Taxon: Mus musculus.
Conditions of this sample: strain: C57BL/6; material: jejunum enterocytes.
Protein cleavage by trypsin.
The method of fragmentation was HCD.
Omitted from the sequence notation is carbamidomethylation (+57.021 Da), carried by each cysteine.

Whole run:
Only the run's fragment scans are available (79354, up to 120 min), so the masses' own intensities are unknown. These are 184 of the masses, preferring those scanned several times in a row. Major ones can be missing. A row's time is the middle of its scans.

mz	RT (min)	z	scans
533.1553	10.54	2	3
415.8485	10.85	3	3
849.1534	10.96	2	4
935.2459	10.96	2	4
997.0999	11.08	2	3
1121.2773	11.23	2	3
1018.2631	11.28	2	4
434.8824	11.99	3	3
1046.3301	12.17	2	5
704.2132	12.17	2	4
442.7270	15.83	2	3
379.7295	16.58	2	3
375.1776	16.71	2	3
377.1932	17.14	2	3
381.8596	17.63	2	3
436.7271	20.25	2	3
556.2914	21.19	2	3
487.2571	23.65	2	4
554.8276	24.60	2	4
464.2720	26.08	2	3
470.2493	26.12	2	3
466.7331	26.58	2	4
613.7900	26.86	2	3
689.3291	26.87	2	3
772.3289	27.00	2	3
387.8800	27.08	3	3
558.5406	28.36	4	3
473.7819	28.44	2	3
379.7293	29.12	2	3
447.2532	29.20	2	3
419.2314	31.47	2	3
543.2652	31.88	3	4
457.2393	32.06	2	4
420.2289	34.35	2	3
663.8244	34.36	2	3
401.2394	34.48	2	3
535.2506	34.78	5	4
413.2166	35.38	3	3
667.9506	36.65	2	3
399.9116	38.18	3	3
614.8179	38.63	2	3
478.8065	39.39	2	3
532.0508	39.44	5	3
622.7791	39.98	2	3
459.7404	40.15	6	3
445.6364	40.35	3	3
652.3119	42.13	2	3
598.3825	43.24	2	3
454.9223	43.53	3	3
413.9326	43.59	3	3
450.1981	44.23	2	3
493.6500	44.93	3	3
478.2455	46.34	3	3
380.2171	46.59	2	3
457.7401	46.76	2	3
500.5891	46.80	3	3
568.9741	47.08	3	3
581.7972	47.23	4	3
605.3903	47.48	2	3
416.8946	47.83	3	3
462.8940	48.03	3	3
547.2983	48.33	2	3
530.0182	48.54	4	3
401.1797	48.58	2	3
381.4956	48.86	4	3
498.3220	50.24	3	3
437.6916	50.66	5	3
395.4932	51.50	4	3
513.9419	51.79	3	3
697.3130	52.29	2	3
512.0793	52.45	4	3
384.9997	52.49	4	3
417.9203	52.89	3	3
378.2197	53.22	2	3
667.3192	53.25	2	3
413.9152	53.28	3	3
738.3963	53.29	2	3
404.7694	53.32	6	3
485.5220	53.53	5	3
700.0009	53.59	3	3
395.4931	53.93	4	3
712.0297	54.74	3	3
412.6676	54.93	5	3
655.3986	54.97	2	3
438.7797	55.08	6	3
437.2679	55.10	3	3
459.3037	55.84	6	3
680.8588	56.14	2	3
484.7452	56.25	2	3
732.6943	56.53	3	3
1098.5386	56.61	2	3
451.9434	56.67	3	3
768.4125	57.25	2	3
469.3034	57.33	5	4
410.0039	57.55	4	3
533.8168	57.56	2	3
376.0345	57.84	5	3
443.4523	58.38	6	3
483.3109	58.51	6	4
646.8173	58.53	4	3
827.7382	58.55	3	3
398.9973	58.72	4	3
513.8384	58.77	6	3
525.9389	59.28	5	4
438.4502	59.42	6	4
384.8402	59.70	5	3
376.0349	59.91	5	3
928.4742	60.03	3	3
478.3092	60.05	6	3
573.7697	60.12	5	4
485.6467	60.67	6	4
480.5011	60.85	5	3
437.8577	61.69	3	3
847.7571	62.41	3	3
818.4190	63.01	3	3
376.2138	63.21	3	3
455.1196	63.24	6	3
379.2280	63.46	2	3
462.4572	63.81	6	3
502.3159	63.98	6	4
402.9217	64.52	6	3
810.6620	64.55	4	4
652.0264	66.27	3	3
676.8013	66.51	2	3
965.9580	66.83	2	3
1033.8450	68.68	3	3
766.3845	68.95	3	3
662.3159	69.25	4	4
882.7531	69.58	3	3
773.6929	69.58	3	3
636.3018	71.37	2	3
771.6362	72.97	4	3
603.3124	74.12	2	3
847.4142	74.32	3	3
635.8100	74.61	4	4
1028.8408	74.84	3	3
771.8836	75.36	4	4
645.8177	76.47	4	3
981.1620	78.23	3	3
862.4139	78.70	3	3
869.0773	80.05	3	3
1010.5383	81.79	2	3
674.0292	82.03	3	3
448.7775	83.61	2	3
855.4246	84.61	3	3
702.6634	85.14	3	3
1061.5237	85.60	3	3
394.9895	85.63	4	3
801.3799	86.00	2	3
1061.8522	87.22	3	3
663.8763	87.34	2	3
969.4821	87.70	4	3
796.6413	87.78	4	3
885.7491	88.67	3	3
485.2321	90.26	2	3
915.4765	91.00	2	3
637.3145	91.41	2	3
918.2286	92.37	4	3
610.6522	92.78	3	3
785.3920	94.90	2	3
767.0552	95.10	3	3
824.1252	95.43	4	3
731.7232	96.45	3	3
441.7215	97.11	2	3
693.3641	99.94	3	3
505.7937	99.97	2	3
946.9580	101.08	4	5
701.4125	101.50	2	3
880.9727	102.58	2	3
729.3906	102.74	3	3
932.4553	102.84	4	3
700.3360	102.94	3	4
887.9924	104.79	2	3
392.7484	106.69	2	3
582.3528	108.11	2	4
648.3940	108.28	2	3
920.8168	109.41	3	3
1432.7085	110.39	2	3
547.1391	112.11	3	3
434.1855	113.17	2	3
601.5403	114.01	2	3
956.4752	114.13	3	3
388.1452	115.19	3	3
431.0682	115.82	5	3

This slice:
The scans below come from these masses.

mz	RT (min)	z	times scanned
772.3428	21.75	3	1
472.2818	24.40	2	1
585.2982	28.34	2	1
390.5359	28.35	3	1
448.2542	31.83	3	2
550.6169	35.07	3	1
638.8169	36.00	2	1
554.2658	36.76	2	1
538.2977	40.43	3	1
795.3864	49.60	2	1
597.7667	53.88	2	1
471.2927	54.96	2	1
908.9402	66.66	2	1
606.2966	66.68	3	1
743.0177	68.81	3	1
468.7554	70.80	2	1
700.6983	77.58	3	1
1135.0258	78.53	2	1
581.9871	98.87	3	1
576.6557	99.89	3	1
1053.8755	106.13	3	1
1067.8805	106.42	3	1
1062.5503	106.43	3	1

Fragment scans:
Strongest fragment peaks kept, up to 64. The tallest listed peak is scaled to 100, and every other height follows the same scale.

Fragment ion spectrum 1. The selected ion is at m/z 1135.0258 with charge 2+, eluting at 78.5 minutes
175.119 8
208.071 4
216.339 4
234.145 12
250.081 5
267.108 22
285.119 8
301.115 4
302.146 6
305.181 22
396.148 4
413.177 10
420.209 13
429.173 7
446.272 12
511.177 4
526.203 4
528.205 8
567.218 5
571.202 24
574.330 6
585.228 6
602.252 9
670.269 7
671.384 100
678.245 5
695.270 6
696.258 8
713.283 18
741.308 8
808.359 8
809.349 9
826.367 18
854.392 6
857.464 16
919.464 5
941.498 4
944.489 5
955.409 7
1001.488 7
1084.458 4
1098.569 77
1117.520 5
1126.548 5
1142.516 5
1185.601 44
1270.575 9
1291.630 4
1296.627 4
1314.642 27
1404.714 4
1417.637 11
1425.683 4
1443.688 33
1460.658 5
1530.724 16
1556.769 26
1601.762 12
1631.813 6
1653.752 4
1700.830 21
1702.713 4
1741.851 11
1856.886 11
Possible peptides:
1. [Acetyl]-NQQDGQLEESPGSWPGAGTIR, probability 55%
Peak identities: 175.119 y1; 267.108 b2-H2O; 285.119 b2; 301.115 internal QDG; 396.148 b3-NH3; 413.177 b3; 429.173 internal QQDG; 446.272 y4; 511.177 b4-NH3; 528.205 b4; 567.218 b5-H2O; 574.330 y6; 585.228 b5; 671.384 y7; 695.270 b6-H2O; 696.258 b6-NH3; 713.283 b6; 808.359 b7-H2O; 809.349 b7-NH3; 826.367 b7; 857.464 y8; 944.489 y9; 955.409 b8; 1084.458 b9; 1098.569 y11; 1185.601 y12; 1296.627 y13-H2O; 1314.642 y13; 1425.683 y14-H2O; 1443.688 y14; 1556.769 y15; 1741.851 y17; 1856.886 y18

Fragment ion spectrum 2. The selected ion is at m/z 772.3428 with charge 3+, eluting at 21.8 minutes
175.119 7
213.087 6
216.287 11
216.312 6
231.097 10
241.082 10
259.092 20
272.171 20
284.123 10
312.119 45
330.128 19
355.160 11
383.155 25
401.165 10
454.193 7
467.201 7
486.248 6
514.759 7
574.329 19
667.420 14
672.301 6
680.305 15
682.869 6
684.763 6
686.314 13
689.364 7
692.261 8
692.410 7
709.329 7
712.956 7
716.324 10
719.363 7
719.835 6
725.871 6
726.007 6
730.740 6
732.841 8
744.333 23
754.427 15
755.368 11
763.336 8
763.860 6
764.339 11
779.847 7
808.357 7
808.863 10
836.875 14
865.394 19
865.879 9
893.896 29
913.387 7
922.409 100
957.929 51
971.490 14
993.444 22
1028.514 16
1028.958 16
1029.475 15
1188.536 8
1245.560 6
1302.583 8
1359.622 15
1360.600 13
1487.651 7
Possible peptides:
1. EEAAAGGGGGAGAGGGCGPGGADSSKPR, probability 99%
Peak identities: 175.119 y1; 231.097 a2; 241.082 b2-H2O; 259.092 b2; 272.171 y2; 312.119 b3-H2O; 330.128 b3; 383.155 b4-H2O; 401.165 b4; 454.193 b5-H2O; 486.248 y10++; 514.759 y11++; 574.329 y5; 680.305 y15++; 686.314 y26+++; 689.364 y6; 744.333 y17++; 779.847 y18++; 808.357 y19++; 808.863 y19++ M+1; 836.875 y20++; 865.394 y21++; 893.896 y22++; 922.409 y23++; 957.929 y24++; 971.490 y10; 993.444 y25++; 1028.514 y11; 1028.958 y26++; 1188.536 y12; 1245.560 y13; 1302.583 y14; 1487.651 y17

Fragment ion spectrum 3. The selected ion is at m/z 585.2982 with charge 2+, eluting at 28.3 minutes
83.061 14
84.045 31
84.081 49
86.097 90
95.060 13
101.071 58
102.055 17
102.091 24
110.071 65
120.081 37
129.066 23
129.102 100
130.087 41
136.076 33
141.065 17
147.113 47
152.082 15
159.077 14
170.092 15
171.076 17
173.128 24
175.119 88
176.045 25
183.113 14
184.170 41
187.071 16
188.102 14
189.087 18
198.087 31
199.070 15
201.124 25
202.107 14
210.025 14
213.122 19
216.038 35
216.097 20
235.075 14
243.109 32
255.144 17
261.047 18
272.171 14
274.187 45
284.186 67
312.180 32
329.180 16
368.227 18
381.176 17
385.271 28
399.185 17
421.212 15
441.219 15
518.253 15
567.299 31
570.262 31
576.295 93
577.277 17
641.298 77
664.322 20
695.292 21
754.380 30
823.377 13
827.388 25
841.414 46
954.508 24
Possible peptides:
1. QSLSLAEEHR, probability 99%
Peak identities: 84.045 Imm-E-H2O; 86.097 Imm-L/I; 101.071 a1; 102.055 Imm-E; 110.071 Imm-H; 175.119 y1; 188.102 a2; 198.087 b2-H2O; 199.070 b2-NH3; 216.097 b2; 312.180 y2; 329.180 b3; 399.185 b4-NH3; 421.212 y7++; 441.219 y3; 570.262 y4; 576.295 p-H2O++; 641.298 y5; 754.380 y6; 841.414 y7; 954.508 y8

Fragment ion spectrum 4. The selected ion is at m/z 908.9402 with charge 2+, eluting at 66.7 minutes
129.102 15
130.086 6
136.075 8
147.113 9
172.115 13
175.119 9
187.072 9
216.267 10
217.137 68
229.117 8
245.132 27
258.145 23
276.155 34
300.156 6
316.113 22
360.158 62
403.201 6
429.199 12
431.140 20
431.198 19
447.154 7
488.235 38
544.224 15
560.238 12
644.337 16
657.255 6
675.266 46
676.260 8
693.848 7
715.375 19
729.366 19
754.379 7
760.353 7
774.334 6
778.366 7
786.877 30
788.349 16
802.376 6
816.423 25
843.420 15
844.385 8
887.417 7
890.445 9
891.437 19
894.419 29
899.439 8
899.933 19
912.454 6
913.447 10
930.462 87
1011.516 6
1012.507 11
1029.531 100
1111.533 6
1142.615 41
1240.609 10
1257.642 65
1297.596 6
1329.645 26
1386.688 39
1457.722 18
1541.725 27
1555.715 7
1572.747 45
Possible peptides:
1. MLDAEDIVNTARPDEK, probability 99%
Peak identities: 129.102 y1-H2O; 130.086 y1-NH3; 147.113 y1; 187.072 internal DA; 217.137 a2; 229.117 internal LD; 245.132 b2; 258.145 y2-H2O; 276.155 y2; 300.156 internal LDA; 316.113 internal DAE; 360.158 b3; 403.201 a4; 429.199 internal LDAE; 431.140 internal DAED; 431.198 b4; 488.235 y4; 560.238 b5; 644.337 y5; 657.255 b6-H2O; 675.266 b6; 693.848 y12++; 715.375 y6; 729.366 y13++; 760.353 a7; 778.366 y14-NH3++; 786.877 y14++; 788.349 b7; 816.423 y7; 843.420 y15++; 887.417 b8; 899.933 p-H2O++; 912.454 y8-H2O; 930.462 y8; 1011.516 y9-H2O; 1012.507 y9-NH3; 1029.531 y9; 1142.615 y10; 1240.609 y11-NH3; 1257.642 y11; 1329.645 b12; 1386.688 y12; 1457.722 y13; 1541.725 b14; 1555.715 y14-NH3; 1572.747 y14

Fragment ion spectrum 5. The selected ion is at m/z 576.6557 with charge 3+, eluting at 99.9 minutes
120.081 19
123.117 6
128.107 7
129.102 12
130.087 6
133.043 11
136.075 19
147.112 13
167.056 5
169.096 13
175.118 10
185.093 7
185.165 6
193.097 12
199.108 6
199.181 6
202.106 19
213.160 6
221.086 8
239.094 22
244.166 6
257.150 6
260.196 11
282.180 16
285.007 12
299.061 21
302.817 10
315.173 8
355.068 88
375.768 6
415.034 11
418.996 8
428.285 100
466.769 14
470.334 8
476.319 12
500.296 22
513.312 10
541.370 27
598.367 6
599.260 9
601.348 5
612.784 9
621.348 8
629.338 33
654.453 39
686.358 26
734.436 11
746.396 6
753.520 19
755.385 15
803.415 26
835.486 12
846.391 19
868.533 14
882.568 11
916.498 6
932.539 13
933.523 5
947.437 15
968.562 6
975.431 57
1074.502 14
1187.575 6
Possible peptides:
1. [Delta:H(2)C(2)]-RFGLEGCEVLIPALK, probability 70%
Peak identities: 120.081 Imm-F; 129.102 y1-H2O; 130.087 y1-NH3; 133.043 Imm-C(cam); 147.112 y1; 169.096 internal PA; 185.165 internal VL-CO; 213.160 internal VL; 260.196 y2; 282.180 internal IPA; 315.173 b5++; 428.285 y4; 500.296 b4; 541.370 y5; 601.348 a5; 629.338 b5; 654.453 y6; 686.358 b6; 753.520 y7; 846.391 b7; 882.568 y8; 947.437 a8; 975.431 b8; 1074.502 b9; 1187.575 b10

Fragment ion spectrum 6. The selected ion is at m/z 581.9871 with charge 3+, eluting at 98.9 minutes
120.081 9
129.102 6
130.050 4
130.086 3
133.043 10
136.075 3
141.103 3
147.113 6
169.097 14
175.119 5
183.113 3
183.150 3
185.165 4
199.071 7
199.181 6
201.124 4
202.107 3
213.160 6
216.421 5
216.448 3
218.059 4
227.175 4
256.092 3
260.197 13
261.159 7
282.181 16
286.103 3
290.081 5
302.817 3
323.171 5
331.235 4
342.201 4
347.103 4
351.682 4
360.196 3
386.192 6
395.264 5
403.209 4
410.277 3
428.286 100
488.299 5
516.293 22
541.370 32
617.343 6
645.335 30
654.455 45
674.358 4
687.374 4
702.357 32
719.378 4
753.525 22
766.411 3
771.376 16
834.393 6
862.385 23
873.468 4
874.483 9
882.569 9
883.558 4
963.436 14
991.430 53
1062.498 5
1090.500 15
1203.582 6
Possible peptides:
1. [Acetyl]-RFGLEGCEVLIPALK, probability 80%
Peak identities: 120.081 Imm-F; 129.102 y1-H2O; 130.086 y1-NH3; 133.043 Imm-C(cam); 141.103 internal PA-CO; 147.113 y1; 169.097 internal PA; 185.165 internal VL-CO; 199.181 internal LI-CO; 202.107 b3++; 213.160 internal VL; 218.059 internal GC; 227.175 internal LI; 260.197 y2; 282.181 internal IPA; 290.081 internal CE; 323.171 b5++; 331.235 y3; 342.201 internal EVL; 347.103 internal EGC; 351.682 b6++; 395.264 internal LIPA; 403.209 b3; 410.277 y4-H2O; 428.286 y4; 488.299 a4; 516.293 b4; 541.370 y5; 617.343 a5; 645.335 b5; 654.455 y6; 674.358 a6; 702.357 b6; 753.525 y7; 834.393 a7; 862.385 b7; 882.569 y8; 963.436 a8; 991.430 b8; 1062.498 a9; 1090.500 b9; 1203.582 b10

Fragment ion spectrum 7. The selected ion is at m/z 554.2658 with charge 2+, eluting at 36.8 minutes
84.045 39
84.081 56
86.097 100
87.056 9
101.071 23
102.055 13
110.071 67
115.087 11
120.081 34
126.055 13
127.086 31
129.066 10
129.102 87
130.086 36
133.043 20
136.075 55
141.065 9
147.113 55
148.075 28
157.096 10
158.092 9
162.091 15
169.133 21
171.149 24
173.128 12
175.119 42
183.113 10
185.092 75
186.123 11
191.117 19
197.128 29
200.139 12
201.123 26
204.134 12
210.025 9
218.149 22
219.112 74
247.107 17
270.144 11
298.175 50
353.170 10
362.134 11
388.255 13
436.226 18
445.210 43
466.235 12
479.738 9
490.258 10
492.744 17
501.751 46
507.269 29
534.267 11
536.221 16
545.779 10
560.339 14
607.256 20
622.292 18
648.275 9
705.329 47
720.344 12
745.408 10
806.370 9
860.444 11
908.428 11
Possible peptides: no peptide assigned

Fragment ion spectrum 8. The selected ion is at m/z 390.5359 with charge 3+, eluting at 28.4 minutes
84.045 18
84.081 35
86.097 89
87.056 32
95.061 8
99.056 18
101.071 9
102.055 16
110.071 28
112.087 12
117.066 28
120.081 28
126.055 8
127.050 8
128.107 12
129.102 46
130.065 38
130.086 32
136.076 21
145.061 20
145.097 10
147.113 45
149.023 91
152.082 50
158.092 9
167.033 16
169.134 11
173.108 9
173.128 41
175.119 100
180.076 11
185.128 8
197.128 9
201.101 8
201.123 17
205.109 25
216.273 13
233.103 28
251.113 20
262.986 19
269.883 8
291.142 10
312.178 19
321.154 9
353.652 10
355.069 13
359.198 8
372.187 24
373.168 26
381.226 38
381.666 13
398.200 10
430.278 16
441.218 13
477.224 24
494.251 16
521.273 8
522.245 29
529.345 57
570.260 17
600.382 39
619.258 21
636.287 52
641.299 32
Same neutral mass as scan 3, in a different charge state and at about the same time. The peaks in common include that scan's y1, y2, y3, y4 and y5.
Possible peptides:
1. QSLSLAEEHR, probability 99%
Peak identities: 84.045 Imm-E-H2O; 86.097 Imm-L/I; 101.071 a1; 102.055 Imm-E; 110.071 Imm-H; 112.087 Imm-R-NH3; 158.092 y1-NH3; 175.119 y1; 312.178 y2; 321.154 y5++; 398.200 b4-H2O; 441.218 y3; 521.273 y9++; 570.260 y4; 641.299 y5

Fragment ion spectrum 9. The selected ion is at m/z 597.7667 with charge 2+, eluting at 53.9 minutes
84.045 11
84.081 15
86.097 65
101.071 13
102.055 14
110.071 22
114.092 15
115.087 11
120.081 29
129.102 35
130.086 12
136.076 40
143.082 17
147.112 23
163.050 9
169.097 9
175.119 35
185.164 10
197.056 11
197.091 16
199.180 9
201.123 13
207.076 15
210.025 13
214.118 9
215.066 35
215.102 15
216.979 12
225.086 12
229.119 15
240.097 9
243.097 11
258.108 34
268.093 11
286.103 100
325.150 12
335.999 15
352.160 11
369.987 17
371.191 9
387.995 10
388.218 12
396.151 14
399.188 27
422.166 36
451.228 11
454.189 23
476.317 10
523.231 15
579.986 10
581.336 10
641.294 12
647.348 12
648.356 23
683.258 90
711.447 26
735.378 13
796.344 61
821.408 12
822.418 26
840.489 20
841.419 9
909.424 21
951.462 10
Possible peptides:
1. [Acetyl]-DGALICTSCR, probability 65%
Peak identities: 86.097 Imm-L/I; 175.119 y1; 197.056 b2-H2O; 215.066 b2; 258.108 a3; 268.093 b3-H2O; 286.103 b3; 371.191 a4; 399.188 b4; 523.231 y4; 683.258 y5; 796.344 y6; 909.424 y7

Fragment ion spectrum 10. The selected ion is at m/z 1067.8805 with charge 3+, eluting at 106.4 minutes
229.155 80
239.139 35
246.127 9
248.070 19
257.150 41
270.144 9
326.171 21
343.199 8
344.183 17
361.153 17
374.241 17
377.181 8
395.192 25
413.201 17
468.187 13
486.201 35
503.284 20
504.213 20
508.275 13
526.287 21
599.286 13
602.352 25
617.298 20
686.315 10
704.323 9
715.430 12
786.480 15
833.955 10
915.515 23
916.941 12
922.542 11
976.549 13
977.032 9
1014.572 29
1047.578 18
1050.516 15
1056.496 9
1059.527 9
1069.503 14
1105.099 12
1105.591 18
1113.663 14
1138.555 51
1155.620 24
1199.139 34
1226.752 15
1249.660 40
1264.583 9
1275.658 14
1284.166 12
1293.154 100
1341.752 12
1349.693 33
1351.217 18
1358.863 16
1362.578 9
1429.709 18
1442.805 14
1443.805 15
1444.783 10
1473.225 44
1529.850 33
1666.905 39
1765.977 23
Possible peptides:
1. [Acetyl]-TLSCLSTSTDAASVVHSTDLVVEAIVENLK, probability 90%
Peak identities: 229.155 a2; 239.139 b2-H2O; 248.070 internal SC; 257.150 b2; 326.171 b3-H2O; 344.183 b3; 361.153 internal LSC; 374.241 y3; 486.201 b4-H2O; 503.284 y4; 504.213 b4; 599.286 b5-H2O; 602.352 y5; 617.298 b5; 686.315 b6-H2O; 704.323 b6; 715.430 y6; 786.480 y7; 833.955 y15++; 915.515 y8; 976.549 y18++; 1014.572 y9; 1047.578 y20++; 1105.099 y21++; 1113.663 y10; 1155.620 y22++; 1199.139 y23++; 1226.752 y11; 1249.660 y24++; 1284.166 y25-H2O++; 1293.154 y25++; 1341.752 y12; 1349.693 y26++; 1429.709 y27++; 1442.805 y13; 1443.805 y13 M+1; 1473.225 y28++; 1529.850 y14; 1666.905 y15; 1765.977 y16

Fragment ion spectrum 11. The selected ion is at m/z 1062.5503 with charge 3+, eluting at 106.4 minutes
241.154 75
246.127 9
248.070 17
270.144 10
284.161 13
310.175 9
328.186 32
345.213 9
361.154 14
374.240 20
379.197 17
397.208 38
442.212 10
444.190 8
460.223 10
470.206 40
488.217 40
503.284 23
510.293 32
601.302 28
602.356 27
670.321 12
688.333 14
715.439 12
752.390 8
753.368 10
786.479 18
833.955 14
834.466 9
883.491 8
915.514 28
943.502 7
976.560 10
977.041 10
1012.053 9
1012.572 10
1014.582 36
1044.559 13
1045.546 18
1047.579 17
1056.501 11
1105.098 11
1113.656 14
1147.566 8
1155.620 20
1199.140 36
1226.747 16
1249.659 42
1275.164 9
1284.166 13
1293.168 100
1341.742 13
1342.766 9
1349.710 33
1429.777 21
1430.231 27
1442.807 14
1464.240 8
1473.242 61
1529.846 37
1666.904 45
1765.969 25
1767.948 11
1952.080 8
Relative to scan 10, the neutral mass is about 15.99 Da lighter. The peaks in common include scan 10's y20++, y21++, y22++, y23++, y24++, y25++, y26++ and y28++. Moved by the same mass: that scan's b2 to 241.154, b3 to 328.186, b4 to 488.217, b5 to 601.302, b6 to 688.333.
Possible peptides:
1. [Delta:H(2)C(2)]-TLSCLSTSTDAASVVHSTDLVVEAIVENLK, probability 75%
Peak identities: 241.154 b2; 248.070 internal SC; 310.175 b3-H2O; 328.186 b3; 361.154 internal LSC; 374.240 y3; 460.223 a4; 470.206 b4-H2O; 488.217 b4; 503.284 y4; 601.302 b5; 602.356 y5; 670.321 b6-H2O; 688.333 b6; 715.439 y6; 786.479 y7; 833.955 y15++; 883.491 y16++; 915.514 y8; 1012.053 y19++; 1014.582 y9; 1047.579 y20++; 1105.098 y21++; 1113.656 y10; 1155.620 y22++; 1199.140 y23++; 1226.747 y11; 1249.659 y24++; 1284.166 y25-H2O++; 1293.168 y25++; 1349.710 y26++; 1442.807 y13; 1464.240 y28-H2O++; 1473.242 y28++; 1529.846 y14; 1666.904 y15; 1765.969 y16; 1952.080 y18

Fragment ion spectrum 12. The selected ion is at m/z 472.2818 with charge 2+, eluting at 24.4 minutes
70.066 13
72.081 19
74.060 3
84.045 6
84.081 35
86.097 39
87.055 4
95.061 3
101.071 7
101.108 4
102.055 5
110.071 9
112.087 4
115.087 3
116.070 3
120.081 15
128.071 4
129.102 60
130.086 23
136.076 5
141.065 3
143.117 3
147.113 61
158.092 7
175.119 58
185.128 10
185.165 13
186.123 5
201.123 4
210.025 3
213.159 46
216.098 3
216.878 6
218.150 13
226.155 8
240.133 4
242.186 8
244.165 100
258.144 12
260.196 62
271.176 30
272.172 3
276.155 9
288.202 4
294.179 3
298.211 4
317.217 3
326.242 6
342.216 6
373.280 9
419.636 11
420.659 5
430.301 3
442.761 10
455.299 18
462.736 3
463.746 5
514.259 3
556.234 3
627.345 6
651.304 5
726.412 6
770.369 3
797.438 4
Possible peptides:
1. RVEELVAK, probability 60%
Peak identities: 72.081 Imm-V; 84.045 Imm-E-H2O; 84.081 Imm-K-NH3; 86.097 Imm-L/I; 101.108 Imm-K; 102.055 Imm-E; 112.087 Imm-R-NH3; 129.102 y1-H2O; 130.086 y1-NH3; 147.113 y1; 201.123 y2-NH3; 218.150 y2; 317.217 y3; 430.301 y4; 514.259 b4; 627.345 b5; 726.412 b6

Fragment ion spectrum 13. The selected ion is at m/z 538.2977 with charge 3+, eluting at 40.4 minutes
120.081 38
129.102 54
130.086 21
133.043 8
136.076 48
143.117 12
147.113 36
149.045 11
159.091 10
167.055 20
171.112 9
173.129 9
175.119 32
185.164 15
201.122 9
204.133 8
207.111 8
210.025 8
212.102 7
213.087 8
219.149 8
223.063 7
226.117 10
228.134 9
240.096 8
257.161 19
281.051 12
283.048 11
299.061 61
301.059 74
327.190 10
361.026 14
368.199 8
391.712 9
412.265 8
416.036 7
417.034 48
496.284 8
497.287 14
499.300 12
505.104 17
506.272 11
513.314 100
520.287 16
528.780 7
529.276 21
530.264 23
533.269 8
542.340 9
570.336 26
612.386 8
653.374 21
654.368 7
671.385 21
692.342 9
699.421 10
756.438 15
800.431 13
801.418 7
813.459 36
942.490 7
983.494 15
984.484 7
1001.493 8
Possible peptides:
1. RAIASATEGGSVPQIR, probability 99%
Peak identities: 175.119 y1; 257.161 y4++; 327.190 b7-H2O++; 391.712 b8-H2O++; 412.265 b4; 496.284 y4-NH3; 499.300 b5; 513.314 y4; 542.340 a6; 570.336 b6; 612.386 y5; 653.374 b7-H2O; 671.385 b7; 699.421 y6; 756.438 y7; 800.431 b8; 813.459 y8; 942.490 y9; 983.494 b11-H2O; 984.484 b11-NH3; 1001.493 b11

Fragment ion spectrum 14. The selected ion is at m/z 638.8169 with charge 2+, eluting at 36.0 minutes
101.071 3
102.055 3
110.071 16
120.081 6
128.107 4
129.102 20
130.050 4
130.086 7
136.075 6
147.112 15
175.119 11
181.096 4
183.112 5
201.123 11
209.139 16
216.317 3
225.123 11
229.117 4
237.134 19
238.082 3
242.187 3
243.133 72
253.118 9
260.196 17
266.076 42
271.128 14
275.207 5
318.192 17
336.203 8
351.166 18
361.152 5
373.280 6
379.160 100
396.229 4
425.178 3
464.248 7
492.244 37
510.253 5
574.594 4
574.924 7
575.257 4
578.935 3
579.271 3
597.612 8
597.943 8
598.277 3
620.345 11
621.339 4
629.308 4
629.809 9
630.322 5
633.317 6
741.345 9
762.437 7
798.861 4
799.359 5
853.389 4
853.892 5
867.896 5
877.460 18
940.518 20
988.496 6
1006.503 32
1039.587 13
Possible peptides:
1. [Acetyl]-DIEDESTGLKK, probability 55%
Peak identities: 102.055 Imm-E; 129.102 y1-H2O; 130.050 a1; 130.086 y1-NH3; 147.112 y1; 243.133 a2; 253.118 b2-H2O; 271.128 b2; 275.207 y2; 629.809 p-H2O++; 762.437 y7; 877.460 y8; 988.496 y9-H2O; 1006.503 y9

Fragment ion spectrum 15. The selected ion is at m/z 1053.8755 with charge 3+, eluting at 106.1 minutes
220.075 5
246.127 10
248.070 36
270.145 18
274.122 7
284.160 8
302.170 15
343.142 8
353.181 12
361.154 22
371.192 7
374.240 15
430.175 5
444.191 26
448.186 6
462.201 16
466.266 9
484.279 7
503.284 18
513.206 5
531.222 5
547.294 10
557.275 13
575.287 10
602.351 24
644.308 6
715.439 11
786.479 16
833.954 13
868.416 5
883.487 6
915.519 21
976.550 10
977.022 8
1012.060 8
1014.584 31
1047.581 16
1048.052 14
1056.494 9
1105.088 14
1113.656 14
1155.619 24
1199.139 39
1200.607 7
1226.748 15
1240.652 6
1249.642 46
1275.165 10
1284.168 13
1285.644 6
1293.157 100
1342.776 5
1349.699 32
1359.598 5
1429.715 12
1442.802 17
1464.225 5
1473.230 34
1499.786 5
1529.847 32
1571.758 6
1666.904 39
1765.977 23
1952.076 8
Against scan 10, this peptide measures about 42.01 Da lighter. The peaks in common include that scan's y21++, y22++, y23++, y24++, y25++, y26++, y27++ and y28++. Shifted by that mass: that scan's b3 to 302.170, b4 to 462.201, b5 to 575.287.
Possible peptides:
1. TLSCLSTSTDAASVVHSTDLVVEAIVENLK, probability 99%
Peak identities: 220.075 internal SC-CO; 246.127 internal CL-CO; 248.070 internal SC; 274.122 internal CL; 284.160 b3-H2O; 302.170 b3; 343.142 internal LSC-H2O; 361.154 internal LSC; 374.240 y3; 444.191 b4-H2O; 448.186 internal SCLS; 462.201 b4; 503.284 y4; 547.294 a5; 557.275 b5-H2O; 575.287 b5; 602.351 y5; 644.308 b6-H2O; 715.439 y6; 786.479 y7; 833.954 y15++; 883.487 y16++; 915.519 y8; 976.550 y18++; 1012.060 y19++; 1014.584 y9; 1047.581 y20++; 1105.088 y21++; 1113.656 y10; 1155.619 y22++; 1199.139 y23++; 1226.748 y11; 1240.652 y24-H2O++; 1249.642 y24++; 1284.168 y25-H2O++; 1293.157 y25++; 1349.699 y26++; 1429.715 y27++; 1442.802 y13; 1464.225 y28-H2O++; 1473.230 y28++; 1529.847 y14; 1666.904 y15; 1765.977 y16; 1952.076 y18

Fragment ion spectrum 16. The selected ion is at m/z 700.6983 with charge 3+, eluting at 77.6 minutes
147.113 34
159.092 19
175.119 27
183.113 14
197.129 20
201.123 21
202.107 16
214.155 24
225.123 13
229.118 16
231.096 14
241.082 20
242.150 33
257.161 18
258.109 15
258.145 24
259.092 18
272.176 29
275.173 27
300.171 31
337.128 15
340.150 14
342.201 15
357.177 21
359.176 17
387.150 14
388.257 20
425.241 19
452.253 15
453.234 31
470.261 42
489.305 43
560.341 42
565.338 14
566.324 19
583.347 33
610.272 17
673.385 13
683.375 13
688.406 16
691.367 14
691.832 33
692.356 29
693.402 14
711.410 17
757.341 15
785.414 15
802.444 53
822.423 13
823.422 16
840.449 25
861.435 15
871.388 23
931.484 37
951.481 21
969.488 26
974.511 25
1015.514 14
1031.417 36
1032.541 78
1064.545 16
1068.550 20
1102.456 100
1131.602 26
Possible peptides:
1. QIDLLQEEVTENQATIQK, probability 99%
Peak identities: 147.113 y1; 183.113 internal VT-H2O; 201.123 internal VT; 214.155 a2; 225.123 b2-NH3; 229.118 internal ID; 241.082 internal EE-H2O; 242.150 b2; 257.161 y2-H2O; 258.109 internal QE; 258.145 y2-NH3; 259.092 internal EE; 275.173 y2; 340.150 b3-NH3; 342.201 internal IDL; 357.177 b3; 387.150 internal QEE; 388.257 y3; 452.253 b4-H2O; 453.234 b4-NH3; 470.261 b4; 489.305 y4; 560.341 y5; 565.338 b5-H2O; 566.324 b5-NH3; 583.347 b5; 688.406 y6; 693.402 b6-H2O; 711.410 b6; 785.414 y7-NH3; 802.444 y7; 823.422 b7-NH3; 840.449 b7; 931.484 y8; 951.481 b8-H2O; 969.488 b8; 1015.514 y9-NH3; 1032.541 y9; 1068.550 b9; 1131.602 y10

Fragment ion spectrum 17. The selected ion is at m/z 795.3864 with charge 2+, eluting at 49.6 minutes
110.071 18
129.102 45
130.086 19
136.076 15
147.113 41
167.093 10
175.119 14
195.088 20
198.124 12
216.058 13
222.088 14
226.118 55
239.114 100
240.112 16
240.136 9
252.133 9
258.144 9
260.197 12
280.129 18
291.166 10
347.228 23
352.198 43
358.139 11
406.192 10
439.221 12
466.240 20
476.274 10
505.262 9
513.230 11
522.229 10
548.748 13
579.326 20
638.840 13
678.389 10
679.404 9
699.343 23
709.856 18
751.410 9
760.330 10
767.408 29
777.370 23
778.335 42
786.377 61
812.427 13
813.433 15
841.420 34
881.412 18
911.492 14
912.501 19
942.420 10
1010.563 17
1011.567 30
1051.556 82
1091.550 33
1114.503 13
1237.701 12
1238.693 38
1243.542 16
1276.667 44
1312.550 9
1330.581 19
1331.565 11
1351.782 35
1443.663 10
Possible peptides: none found

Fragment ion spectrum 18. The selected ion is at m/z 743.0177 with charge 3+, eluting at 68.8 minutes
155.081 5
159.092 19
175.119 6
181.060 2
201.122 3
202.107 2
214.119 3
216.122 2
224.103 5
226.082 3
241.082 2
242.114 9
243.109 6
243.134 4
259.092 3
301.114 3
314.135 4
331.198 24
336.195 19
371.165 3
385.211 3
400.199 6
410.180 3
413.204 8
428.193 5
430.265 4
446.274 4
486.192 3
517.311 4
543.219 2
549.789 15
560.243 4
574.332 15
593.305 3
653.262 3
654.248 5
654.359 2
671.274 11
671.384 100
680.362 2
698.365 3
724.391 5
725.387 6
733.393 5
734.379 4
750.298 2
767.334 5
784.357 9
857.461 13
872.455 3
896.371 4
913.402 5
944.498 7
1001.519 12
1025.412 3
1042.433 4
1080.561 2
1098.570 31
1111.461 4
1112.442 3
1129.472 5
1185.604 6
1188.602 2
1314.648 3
Possible peptides:
1. NQQDGQLEESPGSWPGAGTIR, probability 99%
Peak identities: 155.081 internal PG; 159.092 Imm-W; 175.119 y1; 224.103 internal SPG-H2O; 226.082 b2-NH3; 241.082 internal EE-H2O; 242.114 internal SPG; 243.109 b2; 243.134 internal LE; 259.092 internal EE; 301.114 internal QDG; 314.135 internal ESP; 336.195 y7++; 371.165 b3; 428.193 internal PGSW; 446.274 y4; 486.192 b4; 517.311 y5; 543.219 b5; 549.789 y11++; 574.332 y6; 593.305 y12++; 653.262 b6-H2O; 654.248 b6-NH3; 654.359 y7-NH3; 671.274 b6; 671.384 y7; 767.334 b7-NH3; 784.357 b7; 857.461 y8; 896.371 b8-NH3; 913.402 b8; 944.498 y9; 1001.519 y10; 1025.412 b9-NH3; 1042.433 b9; 1080.561 y11-H2O; 1098.570 y11; 1111.461 b10-H2O; 1112.442 b10-NH3; 1129.472 b10; 1185.604 y12; 1314.648 y13

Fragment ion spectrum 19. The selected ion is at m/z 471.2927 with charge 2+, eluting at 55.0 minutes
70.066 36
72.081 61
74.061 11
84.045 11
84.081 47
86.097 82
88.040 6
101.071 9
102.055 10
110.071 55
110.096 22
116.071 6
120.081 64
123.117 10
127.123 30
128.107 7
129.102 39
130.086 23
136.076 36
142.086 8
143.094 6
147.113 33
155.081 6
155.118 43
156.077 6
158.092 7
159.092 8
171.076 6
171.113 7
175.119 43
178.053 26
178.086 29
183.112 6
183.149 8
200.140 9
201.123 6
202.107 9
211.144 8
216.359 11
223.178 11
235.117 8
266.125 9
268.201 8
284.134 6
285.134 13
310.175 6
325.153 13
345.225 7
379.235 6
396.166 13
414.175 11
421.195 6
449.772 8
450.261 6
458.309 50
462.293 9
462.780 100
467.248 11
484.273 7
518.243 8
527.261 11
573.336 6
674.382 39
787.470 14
Possible peptides:
1. [Delta:H(2)C(2)]-KLTDIGIR, probability 85%
Peak identities: 74.061 Imm-T; 84.081 Imm-K-NH3; 86.097 Imm-L/I; 88.040 Imm-D; 127.123 a1; 155.118 b1; 158.092 y1-NH3; 175.119 y1; 268.201 b2; 345.225 y3; 458.309 y4; 462.780 p-NH3++; 467.248 b4-NH3; 484.273 b4; 573.336 y5; 674.382 y6; 787.470 y7

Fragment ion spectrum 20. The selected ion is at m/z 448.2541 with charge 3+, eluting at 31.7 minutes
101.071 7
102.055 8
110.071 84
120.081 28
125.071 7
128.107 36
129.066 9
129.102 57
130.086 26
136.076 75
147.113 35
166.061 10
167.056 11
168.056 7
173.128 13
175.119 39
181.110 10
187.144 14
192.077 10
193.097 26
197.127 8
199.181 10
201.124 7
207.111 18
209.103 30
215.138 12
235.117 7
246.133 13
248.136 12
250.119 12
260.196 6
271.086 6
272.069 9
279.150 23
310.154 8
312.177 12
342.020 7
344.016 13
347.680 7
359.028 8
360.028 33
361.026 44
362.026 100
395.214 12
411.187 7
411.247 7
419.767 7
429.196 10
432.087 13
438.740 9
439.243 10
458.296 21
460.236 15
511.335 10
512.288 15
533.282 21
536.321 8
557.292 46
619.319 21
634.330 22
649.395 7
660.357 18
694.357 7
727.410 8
Possible peptides:
1. AHTLILHPPSEK, probability 99%
Peak identities: 102.055 Imm-E; 110.071 Imm-H; 129.102 y1-H2O; 130.086 y1-NH3; 147.113 y1; 181.110 a2; 209.103 b2; 279.150 y5++; 310.154 b3; 347.680 y6++; 395.214 y7-H2O++; 411.187 internal PPSE; 460.236 y4; 536.321 b5; 557.292 y5; 649.395 b6; 694.357 y6

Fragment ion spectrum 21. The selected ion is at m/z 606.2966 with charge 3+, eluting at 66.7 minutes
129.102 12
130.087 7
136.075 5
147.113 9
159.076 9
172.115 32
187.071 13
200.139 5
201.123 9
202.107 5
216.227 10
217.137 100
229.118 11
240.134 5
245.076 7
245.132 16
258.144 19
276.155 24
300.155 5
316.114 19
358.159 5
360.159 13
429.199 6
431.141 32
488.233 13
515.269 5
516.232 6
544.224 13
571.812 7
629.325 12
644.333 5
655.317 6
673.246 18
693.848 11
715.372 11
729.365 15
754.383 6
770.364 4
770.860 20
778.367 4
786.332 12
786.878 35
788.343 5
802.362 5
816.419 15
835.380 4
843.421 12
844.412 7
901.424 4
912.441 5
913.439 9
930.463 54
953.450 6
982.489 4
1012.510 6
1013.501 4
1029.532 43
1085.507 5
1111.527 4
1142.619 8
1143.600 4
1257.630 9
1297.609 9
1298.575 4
The same neutral mass as scan 4, at another charge and at about the same time. Recurring here: that scan's y7, y8, y9, y10, y12++, y13++, y14++ and y15++.
Possible peptides:
1. MLDAEDIVNTARPDEK, probability 99%
Peak identities: 129.102 y1-H2O; 130.087 y1-NH3; 147.113 y1; 159.076 internal DA-CO; 187.071 internal DA; 201.123 internal LD-CO; 217.137 a2; 229.118 internal LD; 245.076 internal ED; 245.132 b2; 258.144 y2-H2O; 276.155 y2; 300.155 internal LDA; 316.114 internal DAE; 358.159 internal EDI; 360.159 b3; 429.199 internal LDAE; 431.141 internal DAED; 488.233 y4; 515.269 y9++; 571.812 y10++; 629.325 y11++; 644.333 y5; 693.848 y12++; 715.372 y6; 729.365 y13++; 778.367 y14-NH3++; 786.878 y14++; 788.343 b7; 816.419 y7; 843.421 y15++; 913.439 y8-NH3; 930.463 y8; 1012.510 y9-NH3; 1029.532 y9; 1142.619 y10

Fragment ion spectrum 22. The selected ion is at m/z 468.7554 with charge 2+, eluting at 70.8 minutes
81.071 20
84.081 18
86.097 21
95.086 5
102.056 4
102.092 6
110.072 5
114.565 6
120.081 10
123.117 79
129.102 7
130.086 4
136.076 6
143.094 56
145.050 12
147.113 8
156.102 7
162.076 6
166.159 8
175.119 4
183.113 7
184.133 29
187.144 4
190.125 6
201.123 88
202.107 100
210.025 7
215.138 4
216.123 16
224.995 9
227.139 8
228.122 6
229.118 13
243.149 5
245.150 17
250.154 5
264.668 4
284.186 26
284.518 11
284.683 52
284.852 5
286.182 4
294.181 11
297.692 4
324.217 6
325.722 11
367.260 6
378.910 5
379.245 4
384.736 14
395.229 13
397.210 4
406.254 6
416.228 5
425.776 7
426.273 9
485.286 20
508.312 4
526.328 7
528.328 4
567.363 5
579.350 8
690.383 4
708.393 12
Possible peptides:
1. DLEAITFK, probability 99%
Peak identities: 84.081 Imm-K-NH3; 86.097 Imm-L/I; 102.056 Imm-E; 120.081 Imm-F; 129.102 y1-H2O; 130.086 y1-NH3; 147.113 y1; 201.123 a2; 229.118 b2; 294.181 y2; 395.229 y3; 508.312 y4; 579.350 y5; 690.383 y6-H2O; 708.393 y6

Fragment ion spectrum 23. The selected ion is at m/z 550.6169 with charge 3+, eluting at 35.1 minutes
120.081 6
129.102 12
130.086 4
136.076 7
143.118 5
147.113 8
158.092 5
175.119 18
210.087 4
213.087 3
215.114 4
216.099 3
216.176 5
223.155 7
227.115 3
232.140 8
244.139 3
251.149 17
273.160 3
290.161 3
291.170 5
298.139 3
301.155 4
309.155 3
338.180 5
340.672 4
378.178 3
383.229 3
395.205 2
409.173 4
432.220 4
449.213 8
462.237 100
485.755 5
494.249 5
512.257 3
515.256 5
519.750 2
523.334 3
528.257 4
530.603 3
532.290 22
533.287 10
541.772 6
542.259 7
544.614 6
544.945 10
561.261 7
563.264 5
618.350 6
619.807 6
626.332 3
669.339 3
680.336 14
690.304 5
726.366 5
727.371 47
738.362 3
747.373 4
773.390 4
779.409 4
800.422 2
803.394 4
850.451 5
Possible peptides:
1. [Acetyl]-RNVLSDSRPASYSR, probability 85%
Peak identities: 136.076 Imm-Y; 158.092 y1-NH3; 175.119 y1; 244.139 y2-H2O; 340.672 y6++; 395.205 b3-NH3; 409.173 internal ASYS; 462.237 y8++; 485.755 b8++; 519.750 y9++; 544.614 p-H2O+++; 544.945 p-NH3+++; 563.264 y10++; 619.807 y11++; 669.339 y12++; 680.336 y6; 726.366 y13++; 727.371 b6; 738.362 b13++

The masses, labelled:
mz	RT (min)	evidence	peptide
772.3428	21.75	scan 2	EEAAAGGGGGAGAGGGCGPGGADSSKPR
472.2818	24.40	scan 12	RVEELVAK (uncertain)
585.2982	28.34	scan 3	QSLSLAEEHR
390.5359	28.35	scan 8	QSLSLAEEHR
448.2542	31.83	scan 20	AHTLILHPPSEK
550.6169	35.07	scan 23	[Acetyl]-RNVLSDSRPASYSR
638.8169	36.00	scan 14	[Acetyl]-DIEDESTGLKK (uncertain)
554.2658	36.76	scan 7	unassigned
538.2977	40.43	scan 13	RAIASATEGGSVPQIR
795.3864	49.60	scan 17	unassigned
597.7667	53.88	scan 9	[Acetyl]-DGALICTSCR (uncertain)
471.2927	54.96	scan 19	[Delta:H(2)C(2)]-KLTDIGIR
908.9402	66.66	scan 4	MLDAEDIVNTARPDEK
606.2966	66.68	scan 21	MLDAEDIVNTARPDEK
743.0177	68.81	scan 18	NQQDGQLEESPGSWPGAGTIR
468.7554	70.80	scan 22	DLEAITFK
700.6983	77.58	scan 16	QIDLLQEEVTENQATIQK
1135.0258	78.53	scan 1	[Acetyl]-NQQDGQLEESPGSWPGAGTIR (uncertain)
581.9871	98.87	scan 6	[Acetyl]-RFGLEGCEVLIPALK (uncertain)
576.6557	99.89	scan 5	[Delta:H(2)C(2)]-RFGLEGCEVLIPALK (uncertain)
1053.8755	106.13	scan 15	TLSCLSTSTDAASVVHSTDLVVEAIVENLK
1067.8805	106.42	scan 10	[Acetyl]-TLSCLSTSTDAASVVHSTDLVVEAIVENLK
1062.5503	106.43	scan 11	[Delta:H(2)C(2)]-TLSCLSTSTDAASVVHSTDLVVEAIVENLK (uncertain)